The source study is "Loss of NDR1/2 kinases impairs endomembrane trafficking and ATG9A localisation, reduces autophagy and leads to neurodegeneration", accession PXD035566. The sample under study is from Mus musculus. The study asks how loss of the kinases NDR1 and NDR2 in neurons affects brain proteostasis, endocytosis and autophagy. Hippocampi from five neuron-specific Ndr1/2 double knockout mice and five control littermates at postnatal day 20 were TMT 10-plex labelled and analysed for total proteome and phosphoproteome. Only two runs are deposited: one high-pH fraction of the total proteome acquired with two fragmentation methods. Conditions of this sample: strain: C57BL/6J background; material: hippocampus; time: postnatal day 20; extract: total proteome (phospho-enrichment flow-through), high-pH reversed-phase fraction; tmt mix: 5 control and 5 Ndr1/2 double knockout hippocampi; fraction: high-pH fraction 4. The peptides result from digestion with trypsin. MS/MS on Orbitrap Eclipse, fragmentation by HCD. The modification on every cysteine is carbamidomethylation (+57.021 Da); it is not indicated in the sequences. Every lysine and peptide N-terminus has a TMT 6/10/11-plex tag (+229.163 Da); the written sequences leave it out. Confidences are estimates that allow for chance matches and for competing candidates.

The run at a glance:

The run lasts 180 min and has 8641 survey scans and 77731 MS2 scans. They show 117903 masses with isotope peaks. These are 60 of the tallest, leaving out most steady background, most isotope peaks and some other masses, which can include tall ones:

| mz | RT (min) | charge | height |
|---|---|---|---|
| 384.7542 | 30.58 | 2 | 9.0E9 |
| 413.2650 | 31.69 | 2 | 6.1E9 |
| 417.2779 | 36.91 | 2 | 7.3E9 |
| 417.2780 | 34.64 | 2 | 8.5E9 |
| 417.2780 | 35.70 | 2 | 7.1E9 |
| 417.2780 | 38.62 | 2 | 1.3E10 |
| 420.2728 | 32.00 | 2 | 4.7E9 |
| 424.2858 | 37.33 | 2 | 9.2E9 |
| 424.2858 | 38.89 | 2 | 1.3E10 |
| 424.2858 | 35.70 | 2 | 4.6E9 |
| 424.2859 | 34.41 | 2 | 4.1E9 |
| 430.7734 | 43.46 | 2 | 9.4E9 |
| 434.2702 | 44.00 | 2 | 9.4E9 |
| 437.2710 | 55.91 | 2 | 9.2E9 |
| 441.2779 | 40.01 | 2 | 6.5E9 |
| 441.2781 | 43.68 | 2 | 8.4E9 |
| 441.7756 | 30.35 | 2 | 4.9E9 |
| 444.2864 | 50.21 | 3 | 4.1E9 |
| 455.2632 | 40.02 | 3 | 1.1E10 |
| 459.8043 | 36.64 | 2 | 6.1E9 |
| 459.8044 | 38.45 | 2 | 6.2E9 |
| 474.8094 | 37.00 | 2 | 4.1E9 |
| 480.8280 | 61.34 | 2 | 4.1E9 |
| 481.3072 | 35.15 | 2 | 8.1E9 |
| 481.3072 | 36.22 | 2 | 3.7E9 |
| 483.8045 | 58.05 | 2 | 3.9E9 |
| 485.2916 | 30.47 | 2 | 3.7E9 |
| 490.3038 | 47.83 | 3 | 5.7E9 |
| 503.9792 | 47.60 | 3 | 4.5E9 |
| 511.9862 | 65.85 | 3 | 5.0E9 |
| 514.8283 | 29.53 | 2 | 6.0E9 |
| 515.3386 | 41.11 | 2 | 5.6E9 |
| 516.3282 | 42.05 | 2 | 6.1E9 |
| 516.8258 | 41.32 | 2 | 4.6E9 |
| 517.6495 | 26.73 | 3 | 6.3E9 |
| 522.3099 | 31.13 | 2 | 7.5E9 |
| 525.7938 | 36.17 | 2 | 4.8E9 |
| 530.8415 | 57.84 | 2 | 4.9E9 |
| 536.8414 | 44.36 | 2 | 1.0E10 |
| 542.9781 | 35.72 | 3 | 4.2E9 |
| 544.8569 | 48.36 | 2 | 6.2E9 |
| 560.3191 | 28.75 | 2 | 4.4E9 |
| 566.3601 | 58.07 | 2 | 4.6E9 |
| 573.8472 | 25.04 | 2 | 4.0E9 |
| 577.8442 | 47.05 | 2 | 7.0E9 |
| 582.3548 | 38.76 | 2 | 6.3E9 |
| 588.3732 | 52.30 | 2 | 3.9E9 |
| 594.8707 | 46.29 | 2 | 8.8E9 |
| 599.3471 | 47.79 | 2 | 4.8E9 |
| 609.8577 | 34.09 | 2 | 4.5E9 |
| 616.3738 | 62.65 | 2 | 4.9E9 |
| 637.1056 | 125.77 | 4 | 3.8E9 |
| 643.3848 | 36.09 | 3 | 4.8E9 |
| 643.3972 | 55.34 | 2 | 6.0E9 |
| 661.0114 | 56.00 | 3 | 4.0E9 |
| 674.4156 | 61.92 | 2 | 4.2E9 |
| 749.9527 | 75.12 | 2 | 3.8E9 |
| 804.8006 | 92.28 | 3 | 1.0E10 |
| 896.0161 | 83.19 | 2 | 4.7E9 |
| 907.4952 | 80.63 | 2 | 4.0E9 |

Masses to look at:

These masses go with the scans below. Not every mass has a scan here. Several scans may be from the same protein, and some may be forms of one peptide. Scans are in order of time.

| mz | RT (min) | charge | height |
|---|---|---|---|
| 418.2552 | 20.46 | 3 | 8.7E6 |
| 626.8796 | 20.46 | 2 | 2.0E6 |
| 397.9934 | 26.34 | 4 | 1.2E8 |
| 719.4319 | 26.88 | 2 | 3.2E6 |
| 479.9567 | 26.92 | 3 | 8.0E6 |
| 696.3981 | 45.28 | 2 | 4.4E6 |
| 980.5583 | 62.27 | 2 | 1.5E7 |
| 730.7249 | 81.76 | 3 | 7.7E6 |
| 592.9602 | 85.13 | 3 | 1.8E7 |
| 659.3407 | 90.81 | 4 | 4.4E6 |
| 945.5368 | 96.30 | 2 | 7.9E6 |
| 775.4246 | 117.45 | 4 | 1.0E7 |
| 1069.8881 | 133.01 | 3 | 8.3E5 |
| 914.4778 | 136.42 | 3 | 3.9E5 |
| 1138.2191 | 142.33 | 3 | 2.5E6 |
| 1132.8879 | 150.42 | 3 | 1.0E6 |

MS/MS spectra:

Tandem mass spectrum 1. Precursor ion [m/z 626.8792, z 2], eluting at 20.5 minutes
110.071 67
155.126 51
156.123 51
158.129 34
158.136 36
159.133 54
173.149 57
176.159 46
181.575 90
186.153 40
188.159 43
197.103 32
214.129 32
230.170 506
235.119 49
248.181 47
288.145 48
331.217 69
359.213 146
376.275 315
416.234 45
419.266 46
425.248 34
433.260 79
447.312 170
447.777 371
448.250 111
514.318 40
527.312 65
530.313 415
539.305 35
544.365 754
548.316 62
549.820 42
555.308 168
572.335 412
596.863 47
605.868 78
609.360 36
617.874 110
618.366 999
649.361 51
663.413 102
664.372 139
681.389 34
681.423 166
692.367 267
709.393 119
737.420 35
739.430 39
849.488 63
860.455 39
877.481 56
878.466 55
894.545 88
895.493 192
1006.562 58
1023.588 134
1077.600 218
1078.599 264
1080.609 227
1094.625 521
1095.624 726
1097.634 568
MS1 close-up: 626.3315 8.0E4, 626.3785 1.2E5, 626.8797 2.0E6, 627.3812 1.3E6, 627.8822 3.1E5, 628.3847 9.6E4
First choice: EGRHPAK - secure, 99%
Explained peaks: H immonium 110.07; internal-GR 214.13; intact tag 230.17; internal-HP 235.12; a1+ 331.22; b1+ 359.21; y1+ 376.28; b2+ 416.23; y5++ 419.27; y2+ 447.31; y6++ 447.78; y3+ 544.37; b3-NH3+ 555.31; b3+ 572.34; precursor-H2O++ 617.87; precursor-NH3++ 618.37; y4-H2O+ 663.41; y4+ 681.42; b4-NH3+ 692.37; b4+ 709.39; a6+ 849.49; b6-NH3+ 860.46; b6+ 877.48; y6+ 894.55

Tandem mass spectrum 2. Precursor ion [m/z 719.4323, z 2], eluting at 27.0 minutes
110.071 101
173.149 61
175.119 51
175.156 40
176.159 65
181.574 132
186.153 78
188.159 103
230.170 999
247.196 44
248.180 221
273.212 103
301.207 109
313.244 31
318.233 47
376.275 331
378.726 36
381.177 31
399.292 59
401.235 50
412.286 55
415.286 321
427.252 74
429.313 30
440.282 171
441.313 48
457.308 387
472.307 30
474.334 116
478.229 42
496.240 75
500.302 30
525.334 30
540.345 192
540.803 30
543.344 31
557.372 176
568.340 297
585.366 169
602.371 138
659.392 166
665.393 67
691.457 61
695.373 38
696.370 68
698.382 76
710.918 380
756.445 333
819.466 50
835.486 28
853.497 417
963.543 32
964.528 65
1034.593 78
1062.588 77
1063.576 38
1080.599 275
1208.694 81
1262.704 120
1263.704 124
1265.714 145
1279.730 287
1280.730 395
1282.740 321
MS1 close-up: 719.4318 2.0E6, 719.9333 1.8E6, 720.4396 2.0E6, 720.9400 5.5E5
First choice: ARQPPGPEK - secure, 99%
Explained peaks: intact tag 230.17; a1+ 273.21; b1+ 301.21; y1+ 376.28; y5++ 378.73; internal-PGPE 381.18; y6++ 427.25; a2+ 429.31; b2-NH3+ 440.28; b2+ 457.31; internal-PPGPE 478.23; a3+ 557.37; b3-NH3+ 568.34; b3+ 585.37; y3+ 602.37; y4+ 659.39; b4-NH3+ 665.39; precursor-NH3++ 710.92; y5+ 756.45; b6-NH3+ 819.47; y6-H2O+ 835.49; y6+ 853.50; y7-H2O+ 963.54; y7-NH3+ 964.53; a8+ 1034.59; b8+ 1062.59

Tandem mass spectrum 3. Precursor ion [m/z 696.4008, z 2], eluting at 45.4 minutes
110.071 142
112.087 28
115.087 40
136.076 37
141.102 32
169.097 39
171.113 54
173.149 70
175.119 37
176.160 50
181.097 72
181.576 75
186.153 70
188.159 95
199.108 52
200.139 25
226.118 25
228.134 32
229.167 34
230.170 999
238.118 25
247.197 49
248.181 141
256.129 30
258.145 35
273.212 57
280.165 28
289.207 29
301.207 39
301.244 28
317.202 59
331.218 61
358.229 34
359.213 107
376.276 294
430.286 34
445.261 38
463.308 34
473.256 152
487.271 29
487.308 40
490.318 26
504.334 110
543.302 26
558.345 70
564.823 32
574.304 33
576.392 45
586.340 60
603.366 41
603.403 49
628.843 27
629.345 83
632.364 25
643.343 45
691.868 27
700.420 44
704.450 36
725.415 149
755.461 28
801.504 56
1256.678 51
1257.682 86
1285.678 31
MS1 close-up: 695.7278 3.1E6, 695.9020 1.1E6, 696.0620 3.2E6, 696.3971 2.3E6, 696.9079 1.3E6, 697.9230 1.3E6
First choice: unidentified

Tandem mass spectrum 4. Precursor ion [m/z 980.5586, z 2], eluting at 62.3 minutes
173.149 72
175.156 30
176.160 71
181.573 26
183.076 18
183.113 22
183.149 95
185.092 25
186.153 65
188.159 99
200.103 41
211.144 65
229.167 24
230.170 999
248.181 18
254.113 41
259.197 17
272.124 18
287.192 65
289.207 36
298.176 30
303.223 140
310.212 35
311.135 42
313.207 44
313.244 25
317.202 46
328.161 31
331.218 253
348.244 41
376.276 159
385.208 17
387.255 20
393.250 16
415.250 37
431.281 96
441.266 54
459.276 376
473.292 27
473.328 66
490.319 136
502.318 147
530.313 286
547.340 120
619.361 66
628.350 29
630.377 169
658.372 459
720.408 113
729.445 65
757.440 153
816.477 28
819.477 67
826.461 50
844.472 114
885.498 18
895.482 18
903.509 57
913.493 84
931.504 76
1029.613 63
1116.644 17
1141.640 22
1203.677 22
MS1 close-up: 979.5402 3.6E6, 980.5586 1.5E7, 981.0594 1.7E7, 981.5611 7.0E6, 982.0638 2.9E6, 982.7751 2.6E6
First choice: TQAQVSSPIVTENK - secure, 99%
Explained peaks: internal-PI-CO 183.15; internal-SP 185.09; internal-QA 200.10; internal-PI 211.14; intact tag 230.17; internal-SSP-H2O 254.11; internal-SSP 272.12; internal-SPI 298.18; a1+ 303.22; internal-PIV 310.21; internal-QAQ 328.16; b1+ 331.22; y1+ 376.28; internal-SSPI 385.21; a2+ 431.28; b2-H2O+ 441.27; b2+ 459.28; y2-NH3+ 473.29; y2+ 490.32; a3+ 502.32; b3+ 530.31; y3+ 619.36; a4+ 630.38; b4+ 658.37; y4+ 720.41; a5+ 729.45; b5+ 757.44; a6+ 816.48; y5+ 819.48; b6-H2O+ 826.46; b6+ 844.47; a7+ 903.51; b7-H2O+ 913.49; b7+ 931.50; y7+ 1029.61; y8+ 1116.64; b9+ 1141.64; y9+ 1203.68

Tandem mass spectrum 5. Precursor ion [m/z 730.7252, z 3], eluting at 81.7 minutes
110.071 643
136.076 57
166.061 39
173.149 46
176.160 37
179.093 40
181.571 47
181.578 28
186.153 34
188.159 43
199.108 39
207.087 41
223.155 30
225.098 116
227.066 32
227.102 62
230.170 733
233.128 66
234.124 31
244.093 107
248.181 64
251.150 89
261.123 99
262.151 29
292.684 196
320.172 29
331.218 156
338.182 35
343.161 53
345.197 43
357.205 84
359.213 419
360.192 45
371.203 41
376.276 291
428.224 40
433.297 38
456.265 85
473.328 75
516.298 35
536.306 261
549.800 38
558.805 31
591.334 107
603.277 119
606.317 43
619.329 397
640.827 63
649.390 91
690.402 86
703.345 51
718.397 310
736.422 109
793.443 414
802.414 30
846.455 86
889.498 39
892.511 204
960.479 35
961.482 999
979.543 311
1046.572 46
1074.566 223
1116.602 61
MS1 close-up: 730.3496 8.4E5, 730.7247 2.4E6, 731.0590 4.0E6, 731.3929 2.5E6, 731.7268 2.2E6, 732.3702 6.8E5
First choice: EPYVQDIHSVGSLCK - secure, 99%
Explained peaks: H immonium 110.07; Y immonium 136.08; internal-HS-H2O 207.09; internal-IH-CO 223.16; internal-HS 225.10; intact tag 230.17; internal-PY-CO 233.13; internal-QD 244.09; internal-IH 251.15; internal-PY 261.12; internal-IHS-H2O 320.17; a1+ 331.22; internal-IHS 338.18; internal-VQD 343.16; b1+ 359.21; internal-PYV 360.19; y1+ 376.28; b2+ 456.27; y2+ 536.31; y8-H2O++ 549.80; y8++ 558.81; a3+ 591.33; internal-PYVQD 603.28; b8++ 606.32; b3+ 619.33; b9-H2O++ 640.83; y3+ 649.39; a4+ 690.40; b4+ 718.40; y4+ 736.42; y5+ 793.44; b5+ 846.46; y6+ 892.51; b6+ 961.48; y7+ 979.54; a7+ 1046.57; b7+ 1074.57; y8+ 1116.60

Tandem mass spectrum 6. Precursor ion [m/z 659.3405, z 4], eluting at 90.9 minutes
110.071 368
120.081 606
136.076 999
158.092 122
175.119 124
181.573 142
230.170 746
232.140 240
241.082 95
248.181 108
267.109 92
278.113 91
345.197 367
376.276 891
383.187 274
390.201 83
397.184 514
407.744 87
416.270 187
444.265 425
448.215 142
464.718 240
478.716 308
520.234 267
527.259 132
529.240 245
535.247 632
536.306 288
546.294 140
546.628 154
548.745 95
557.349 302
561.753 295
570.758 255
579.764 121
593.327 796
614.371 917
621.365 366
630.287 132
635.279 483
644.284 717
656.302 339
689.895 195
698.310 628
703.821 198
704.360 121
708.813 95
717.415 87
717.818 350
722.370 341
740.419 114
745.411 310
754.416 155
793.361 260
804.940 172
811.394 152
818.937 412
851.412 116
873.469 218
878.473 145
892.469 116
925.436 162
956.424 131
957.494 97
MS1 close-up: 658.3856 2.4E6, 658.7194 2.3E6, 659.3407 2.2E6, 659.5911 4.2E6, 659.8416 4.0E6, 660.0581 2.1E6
First choice: DVLGMQVLRHEEFEEGCK - secure, 99%
Explained peaks: H immonium 110.07; F immonium 120.08; intact tag 230.17; internal-HE 267.11; b1+ 345.20; y1+ 376.28; a2+ 416.27; b2+ 444.27; y2+ 536.31; b12+++ 546.29; b12+++ isotope 546.63; b3+ 557.35; y3+ 593.33; b4+ 614.37; b9++ 621.37; b10++ 689.90; y4-H2O+ 704.36; a5+ 717.42; y4+ 722.37; b5+ 745.41; b11++ 754.42; b12++ 818.94; y5+ 851.41; b6+ 873.47; b13++ 892.47
Probable co-eluting peptide: CHEHYTTEFLYNLYSSEGR [z=4] - y1+ 175.12; y2+ 232.14; y4+ 448.22; b2+ 527.26; y5+ 535.25; b3+ 656.30; y6+ 698.31; b4+ 793.36; y7+ 811.39; y8+ 925.44; b5+ 956.42

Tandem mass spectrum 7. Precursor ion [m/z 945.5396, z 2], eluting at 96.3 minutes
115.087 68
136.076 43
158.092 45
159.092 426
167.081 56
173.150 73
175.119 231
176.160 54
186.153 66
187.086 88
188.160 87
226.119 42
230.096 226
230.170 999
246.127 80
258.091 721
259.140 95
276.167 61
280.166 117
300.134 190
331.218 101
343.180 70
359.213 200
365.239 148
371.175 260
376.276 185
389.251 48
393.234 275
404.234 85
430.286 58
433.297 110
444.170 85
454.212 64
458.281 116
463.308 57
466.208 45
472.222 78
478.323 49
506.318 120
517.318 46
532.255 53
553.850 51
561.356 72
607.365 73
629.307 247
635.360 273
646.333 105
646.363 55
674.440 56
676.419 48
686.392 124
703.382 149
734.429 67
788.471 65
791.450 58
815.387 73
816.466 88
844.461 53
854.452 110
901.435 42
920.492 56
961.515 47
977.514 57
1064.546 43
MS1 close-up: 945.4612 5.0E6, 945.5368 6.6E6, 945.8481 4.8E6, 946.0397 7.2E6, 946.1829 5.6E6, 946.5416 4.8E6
First choice: YIEVGEGPAALQGK - secure, 99%
Explained peaks: Y immonium 136.08; internal-GPA 226.12; intact tag 230.17; a1+ 365.24; y1+ 376.28; b1+ 393.23; y2+ 433.30; a2+ 478.32; b2+ 506.32; y3+ 561.36; a3+ 607.37; b3+ 635.36; y4+ 674.44; b4+ 734.43; b5+ 791.45; b6+ 920.49; b7+ 977.51

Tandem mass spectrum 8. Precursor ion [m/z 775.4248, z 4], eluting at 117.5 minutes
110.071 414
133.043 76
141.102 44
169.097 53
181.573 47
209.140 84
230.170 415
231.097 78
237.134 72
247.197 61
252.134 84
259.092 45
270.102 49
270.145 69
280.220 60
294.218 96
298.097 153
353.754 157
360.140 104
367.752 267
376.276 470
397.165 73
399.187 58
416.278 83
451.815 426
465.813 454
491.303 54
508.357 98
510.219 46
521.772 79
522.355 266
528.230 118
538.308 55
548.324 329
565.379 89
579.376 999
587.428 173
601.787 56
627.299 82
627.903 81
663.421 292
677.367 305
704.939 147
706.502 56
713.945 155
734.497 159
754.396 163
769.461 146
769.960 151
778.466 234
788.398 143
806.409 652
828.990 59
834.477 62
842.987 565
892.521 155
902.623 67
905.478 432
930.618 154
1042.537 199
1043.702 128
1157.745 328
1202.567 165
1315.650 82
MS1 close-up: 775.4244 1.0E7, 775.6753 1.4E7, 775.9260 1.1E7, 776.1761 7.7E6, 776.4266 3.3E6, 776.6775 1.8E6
First choice: KFPVLNPATEEVICHVEEGDK - secure, 99%
Explained peaks: H immonium 110.07; C(cam) immonium 133.04; internal-PA-CO 141.10; internal-PA 169.10; internal-HV-CO 209.14; intact tag 230.17; internal-TE 231.10; internal-HV 237.13; internal-PAT-H2O 252.13; internal-EE 259.09; internal-CH-CO 270.10; internal-PAT 270.15; b1++ 294.22; internal-CH 298.10; internal-TEE 360.14; b2++ 367.75; y1+ 376.28; internal-CHV 397.17; internal-PATE 399.19; b3++ 416.28; b4++ 465.81; y2+ 491.30; y7++ 521.77; b5++ 522.36; internal-PATEE 528.23; y3+ 548.32; b6++ 579.38; b1+ 587.43; y8++ 601.79; internal-PATEEV 627.30; b7++ 627.90; b8++ 663.42; y4+ 677.37; b9-H2O++ 704.94; a2+ 706.50; b9++ 713.95; b2+ 734.50; b10-H2O++ 769.46; b10-NH3++ 769.96; b10++ 778.47; y5-H2O+ 788.40; y5+ 806.41; b11-NH3++ 834.48; b11++ 842.99; b12++ 892.52; a4+ 902.62; y6+ 905.48; b4+ 930.62; y7+ 1042.54; b5+ 1043.70; b6+ 1157.75; y8+ 1202.57; y9+ 1315.65

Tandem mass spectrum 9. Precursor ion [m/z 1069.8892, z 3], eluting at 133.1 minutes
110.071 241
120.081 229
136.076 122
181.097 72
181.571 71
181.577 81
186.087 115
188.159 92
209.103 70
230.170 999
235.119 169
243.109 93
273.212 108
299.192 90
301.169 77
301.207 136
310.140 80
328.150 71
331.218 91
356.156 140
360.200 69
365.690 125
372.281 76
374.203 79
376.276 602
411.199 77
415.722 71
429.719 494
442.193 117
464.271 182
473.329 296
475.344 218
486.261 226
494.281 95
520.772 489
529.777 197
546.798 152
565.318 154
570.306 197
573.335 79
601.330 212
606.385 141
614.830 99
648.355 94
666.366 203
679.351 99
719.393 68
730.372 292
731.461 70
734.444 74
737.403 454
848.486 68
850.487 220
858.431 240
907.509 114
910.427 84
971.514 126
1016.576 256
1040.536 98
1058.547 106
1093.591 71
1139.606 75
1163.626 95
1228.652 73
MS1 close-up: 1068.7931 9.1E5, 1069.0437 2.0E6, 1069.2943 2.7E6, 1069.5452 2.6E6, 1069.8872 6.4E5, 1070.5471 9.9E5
First choice: TYATALGQGAFLPTELSLPHPDTQIHAE - probable, 90%
Explained peaks: H immonium 110.07; F immonium 120.08; Y immonium 136.08; intact tag 230.17; internal-GQG 243.11; internal-PTE-H2O 310.14; internal-PTE 328.15; b1+ 331.22; y3+ 356.16; internal-PDTQ 442.19; b2+ 494.28; b3+ 565.32; b4-H2O+ 648.36; b4+ 666.37; b5-H2O+ 719.39; b5+ 737.40; b6+ 850.49; b7+ 907.51; y8+ 910.43; y19++ 1058.55; b10+ 1163.63
Probable co-eluting peptide: AYHEQLSVAEITNACFEPANQMVK [z=3] - y1+ 376.28; b2+ 464.27; y2+ 475.34; b3+ 601.33; y3+ 606.39; b4+ 730.37; y4+ 734.44; y5+ 848.49; b5+ 858.43; b6+ 971.51; y7+ 1016.58; b9+ 1228.65

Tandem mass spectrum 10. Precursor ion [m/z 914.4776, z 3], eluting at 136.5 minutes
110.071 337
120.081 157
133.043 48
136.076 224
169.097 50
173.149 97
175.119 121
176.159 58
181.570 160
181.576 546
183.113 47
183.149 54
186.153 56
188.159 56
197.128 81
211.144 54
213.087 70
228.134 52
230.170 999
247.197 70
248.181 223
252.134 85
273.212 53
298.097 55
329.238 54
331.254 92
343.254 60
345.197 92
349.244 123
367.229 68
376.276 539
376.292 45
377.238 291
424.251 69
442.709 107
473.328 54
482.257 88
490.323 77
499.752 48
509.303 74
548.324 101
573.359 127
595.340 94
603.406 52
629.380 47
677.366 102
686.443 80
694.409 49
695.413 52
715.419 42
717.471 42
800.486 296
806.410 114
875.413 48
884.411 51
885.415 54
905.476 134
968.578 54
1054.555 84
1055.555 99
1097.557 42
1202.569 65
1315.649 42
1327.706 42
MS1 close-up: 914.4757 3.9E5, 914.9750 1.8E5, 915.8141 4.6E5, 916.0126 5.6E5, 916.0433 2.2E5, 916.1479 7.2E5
Against scan 8, this peptide measures about 357.26 Da lighter. Recurring here: that scan's y1+, y3+, y4+, y5+, y6+, y8+ and y9+. Shifted by that mass: that scan's b2+ to 377.24 (b1+ here), b4+ to 573.36 (b3+ here), b5+ to 686.44 (b4+ here), b6+ to 800.49 (b5+ here).
First choice: FPVLNPATEEVICHVEEGDK - secure, 99%
Explained peaks: H immonium 110.07; F immonium 120.08; C(cam) immonium 133.04; intact tag 230.17; a1+ 349.24; y1+ 376.28; b1+ 377.24; y3+ 548.32; b3+ 573.36; y4+ 677.37; b4+ 686.44; b5+ 800.49; y5+ 806.41; y6+ 905.48; b7+ 968.58; b17++ 1097.56; y8+ 1202.57; y9+ 1315.65; b10+ 1327.71

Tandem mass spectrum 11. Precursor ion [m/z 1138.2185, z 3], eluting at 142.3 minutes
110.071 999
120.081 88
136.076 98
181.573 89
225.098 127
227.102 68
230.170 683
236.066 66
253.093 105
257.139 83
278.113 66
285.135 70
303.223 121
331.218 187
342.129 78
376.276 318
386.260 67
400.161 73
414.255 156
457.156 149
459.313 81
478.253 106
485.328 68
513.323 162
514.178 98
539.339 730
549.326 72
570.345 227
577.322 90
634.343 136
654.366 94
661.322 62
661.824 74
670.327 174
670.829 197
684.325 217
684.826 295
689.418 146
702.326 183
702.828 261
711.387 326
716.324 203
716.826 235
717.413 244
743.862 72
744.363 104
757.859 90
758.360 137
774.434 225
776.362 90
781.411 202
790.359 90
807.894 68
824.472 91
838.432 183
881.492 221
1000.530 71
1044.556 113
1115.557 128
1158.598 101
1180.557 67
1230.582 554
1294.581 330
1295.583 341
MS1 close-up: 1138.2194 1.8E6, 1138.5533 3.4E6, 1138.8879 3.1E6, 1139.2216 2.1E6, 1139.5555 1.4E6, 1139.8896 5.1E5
First choice: TM(+15.99)VGFGPEDDHFVAELTYNYGIGDYK - secure, 99%
Explained peaks: H immonium 110.07; F immonium 120.08; Y immonium 136.08; internal-DH-CO 225.10; internal-PE 227.10; intact tag 230.17; internal-DH 253.09; internal-HF-CO 257.14; internal-YN 278.11; internal-HF 285.14; a1+ 303.22; b1+ 331.22; internal-PED 342.13; y1+ 376.28; internal-DHF 400.16; b2-CH4SO+ 414.26; internal-PEDD 457.16; b2+ 478.25; b3-CH4SO+ 513.32; y2+ 539.34; a3+ 549.33; b4-CH4SO+ 570.35; b3+ 577.32; b4+ 634.34; y3+ 654.37; y4+ 711.39; b11++ 716.32; b11++ isotope 716.83; b5-CH4SO+ 717.41; b6-CH4SO+ 774.43; b5+ 781.41; y5+ 824.47; b6+ 838.43; y6+ 881.49; b8-CH4SO+ 1000.53; y7+ 1044.56; b9-CH4SO+ 1115.56; y8+ 1158.60; y19-H2O++ 1230.58; b10+ 1294.58; b10+ isotope 1295.58

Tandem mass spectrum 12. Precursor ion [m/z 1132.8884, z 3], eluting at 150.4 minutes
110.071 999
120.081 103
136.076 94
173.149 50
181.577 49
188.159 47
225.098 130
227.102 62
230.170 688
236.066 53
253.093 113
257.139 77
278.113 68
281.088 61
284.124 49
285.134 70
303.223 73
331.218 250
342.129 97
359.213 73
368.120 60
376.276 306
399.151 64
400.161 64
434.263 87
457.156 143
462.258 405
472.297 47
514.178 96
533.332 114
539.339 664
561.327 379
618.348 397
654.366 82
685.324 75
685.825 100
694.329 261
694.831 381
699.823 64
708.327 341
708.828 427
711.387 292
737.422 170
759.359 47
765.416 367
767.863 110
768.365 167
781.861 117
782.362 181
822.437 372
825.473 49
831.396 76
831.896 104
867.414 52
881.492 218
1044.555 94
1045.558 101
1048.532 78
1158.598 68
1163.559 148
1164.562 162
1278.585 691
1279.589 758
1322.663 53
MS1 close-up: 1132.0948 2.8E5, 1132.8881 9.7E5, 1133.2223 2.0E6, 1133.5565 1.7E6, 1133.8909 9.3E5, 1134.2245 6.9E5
Against scan 11, this peptide measures about 15.99 Da lighter. Recurring here: that scan's b1+, y1+, y2+, y3+, y4+, y6+, y7+ and y8+. Shifted by that mass: that scan's b2+ to 462.26, b3+ to 561.33, b4+ to 618.35, b5+ to 765.42, b6+ to 822.44.
First choice: TMVGFGPEDDHFVAELTYNYGIGDYK - secure, 99%
Explained peaks: H immonium 110.07; F immonium 120.08; Y immonium 136.08; internal-DH-CO 225.10; internal-PE 227.10; intact tag 230.17; internal-DH 253.09; internal-HF-CO 257.14; internal-YN 278.11; internal-GPE 284.12; internal-HF 285.13; a1+ 303.22; b1+ 331.22; internal-PED 342.13; internal-DDH 368.12; y1+ 376.28; internal-GPED 399.15; internal-DHF 400.16; a2+ 434.26; internal-PEDD 457.16; b2+ 462.26; a3+ 533.33; y2+ 539.34; b3+ 561.33; b4+ 618.35; y3+ 654.37; b11++ 708.33; b11++ isotope 708.83; y4+ 711.39; a5+ 737.42; b5+ 765.42; b12++ 781.86; b12++ isotope 782.36; b6+ 822.44; b13++ 831.40; b13++ isotope 831.90; y6+ 881.49; y7+ 1044.56; y7+ isotope 1045.56; b8+ 1048.53; y8+ 1158.60; b9+ 1163.56; b9+ isotope 1164.56; b10+ 1278.59; y20-NH3++ 1279.59

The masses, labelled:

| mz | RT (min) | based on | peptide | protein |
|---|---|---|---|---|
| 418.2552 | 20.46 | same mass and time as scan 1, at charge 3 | EGRHPAK | Arhgap32 |
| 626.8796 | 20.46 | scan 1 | EGRHPAK | Arhgap32 |
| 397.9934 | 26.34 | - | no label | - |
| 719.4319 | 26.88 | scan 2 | ARQPPGPEK | Arhgap32 |
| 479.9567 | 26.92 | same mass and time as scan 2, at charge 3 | ARQPPGPEK | Arhgap32 |
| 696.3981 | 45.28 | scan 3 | no label | - |
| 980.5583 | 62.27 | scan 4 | TQAQVSSPIVTENK | Arhgap32 |
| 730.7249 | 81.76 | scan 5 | EPYVQDIHSVGSLCK | Arhgap32 |
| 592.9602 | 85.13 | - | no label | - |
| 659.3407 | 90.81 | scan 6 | DVLGMQVLRHEEFEEGCK | Glod4 |
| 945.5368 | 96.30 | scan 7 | YIEVGEGPAALQGK | Arhgap32 |
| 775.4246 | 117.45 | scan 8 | KFPVLNPATEEVICHVEEGDK | Aldh1a1 (or a close relative) |
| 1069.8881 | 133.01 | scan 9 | TYATALGQGAFLPTELSLPHPDTQIHAE | Arhgap32 |
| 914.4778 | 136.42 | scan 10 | FPVLNPATEEVICHVEEGDK | Aldh1a1 (or a close relative) |
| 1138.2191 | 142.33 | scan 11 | TM(+15.99)VGFGPEDDHFVAELTYNYGIGDYK | Glod4 |
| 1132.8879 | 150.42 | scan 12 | TMVGFGPEDDHFVAELTYNYGIGDYK | Glod4 |

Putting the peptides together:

- Scans 1, 2, 4, 5, 7 and 9: 6 peptides of Rho GTPase-activating protein 32 (Arhgap32, Q811P8). These scans cover residues 433-447, 607-634, 1814-1820, 1955-1963 and 2062-2089 of its 2089 residues.
- Scans 6, 11 and 12: 2 peptides of Glyoxalase domain-containing protein 4 (Glod4, Q9CPV4). These scans cover residues 25-42 and 56-81 of its 298 residues.
- Scans 8 and 10: 2 peptides of Aldehyde dehydrogenase 1A1 (Aldh1a1, P24549). These scans cover residues 37-57 of its 501 residues. Each could also come from a close relative.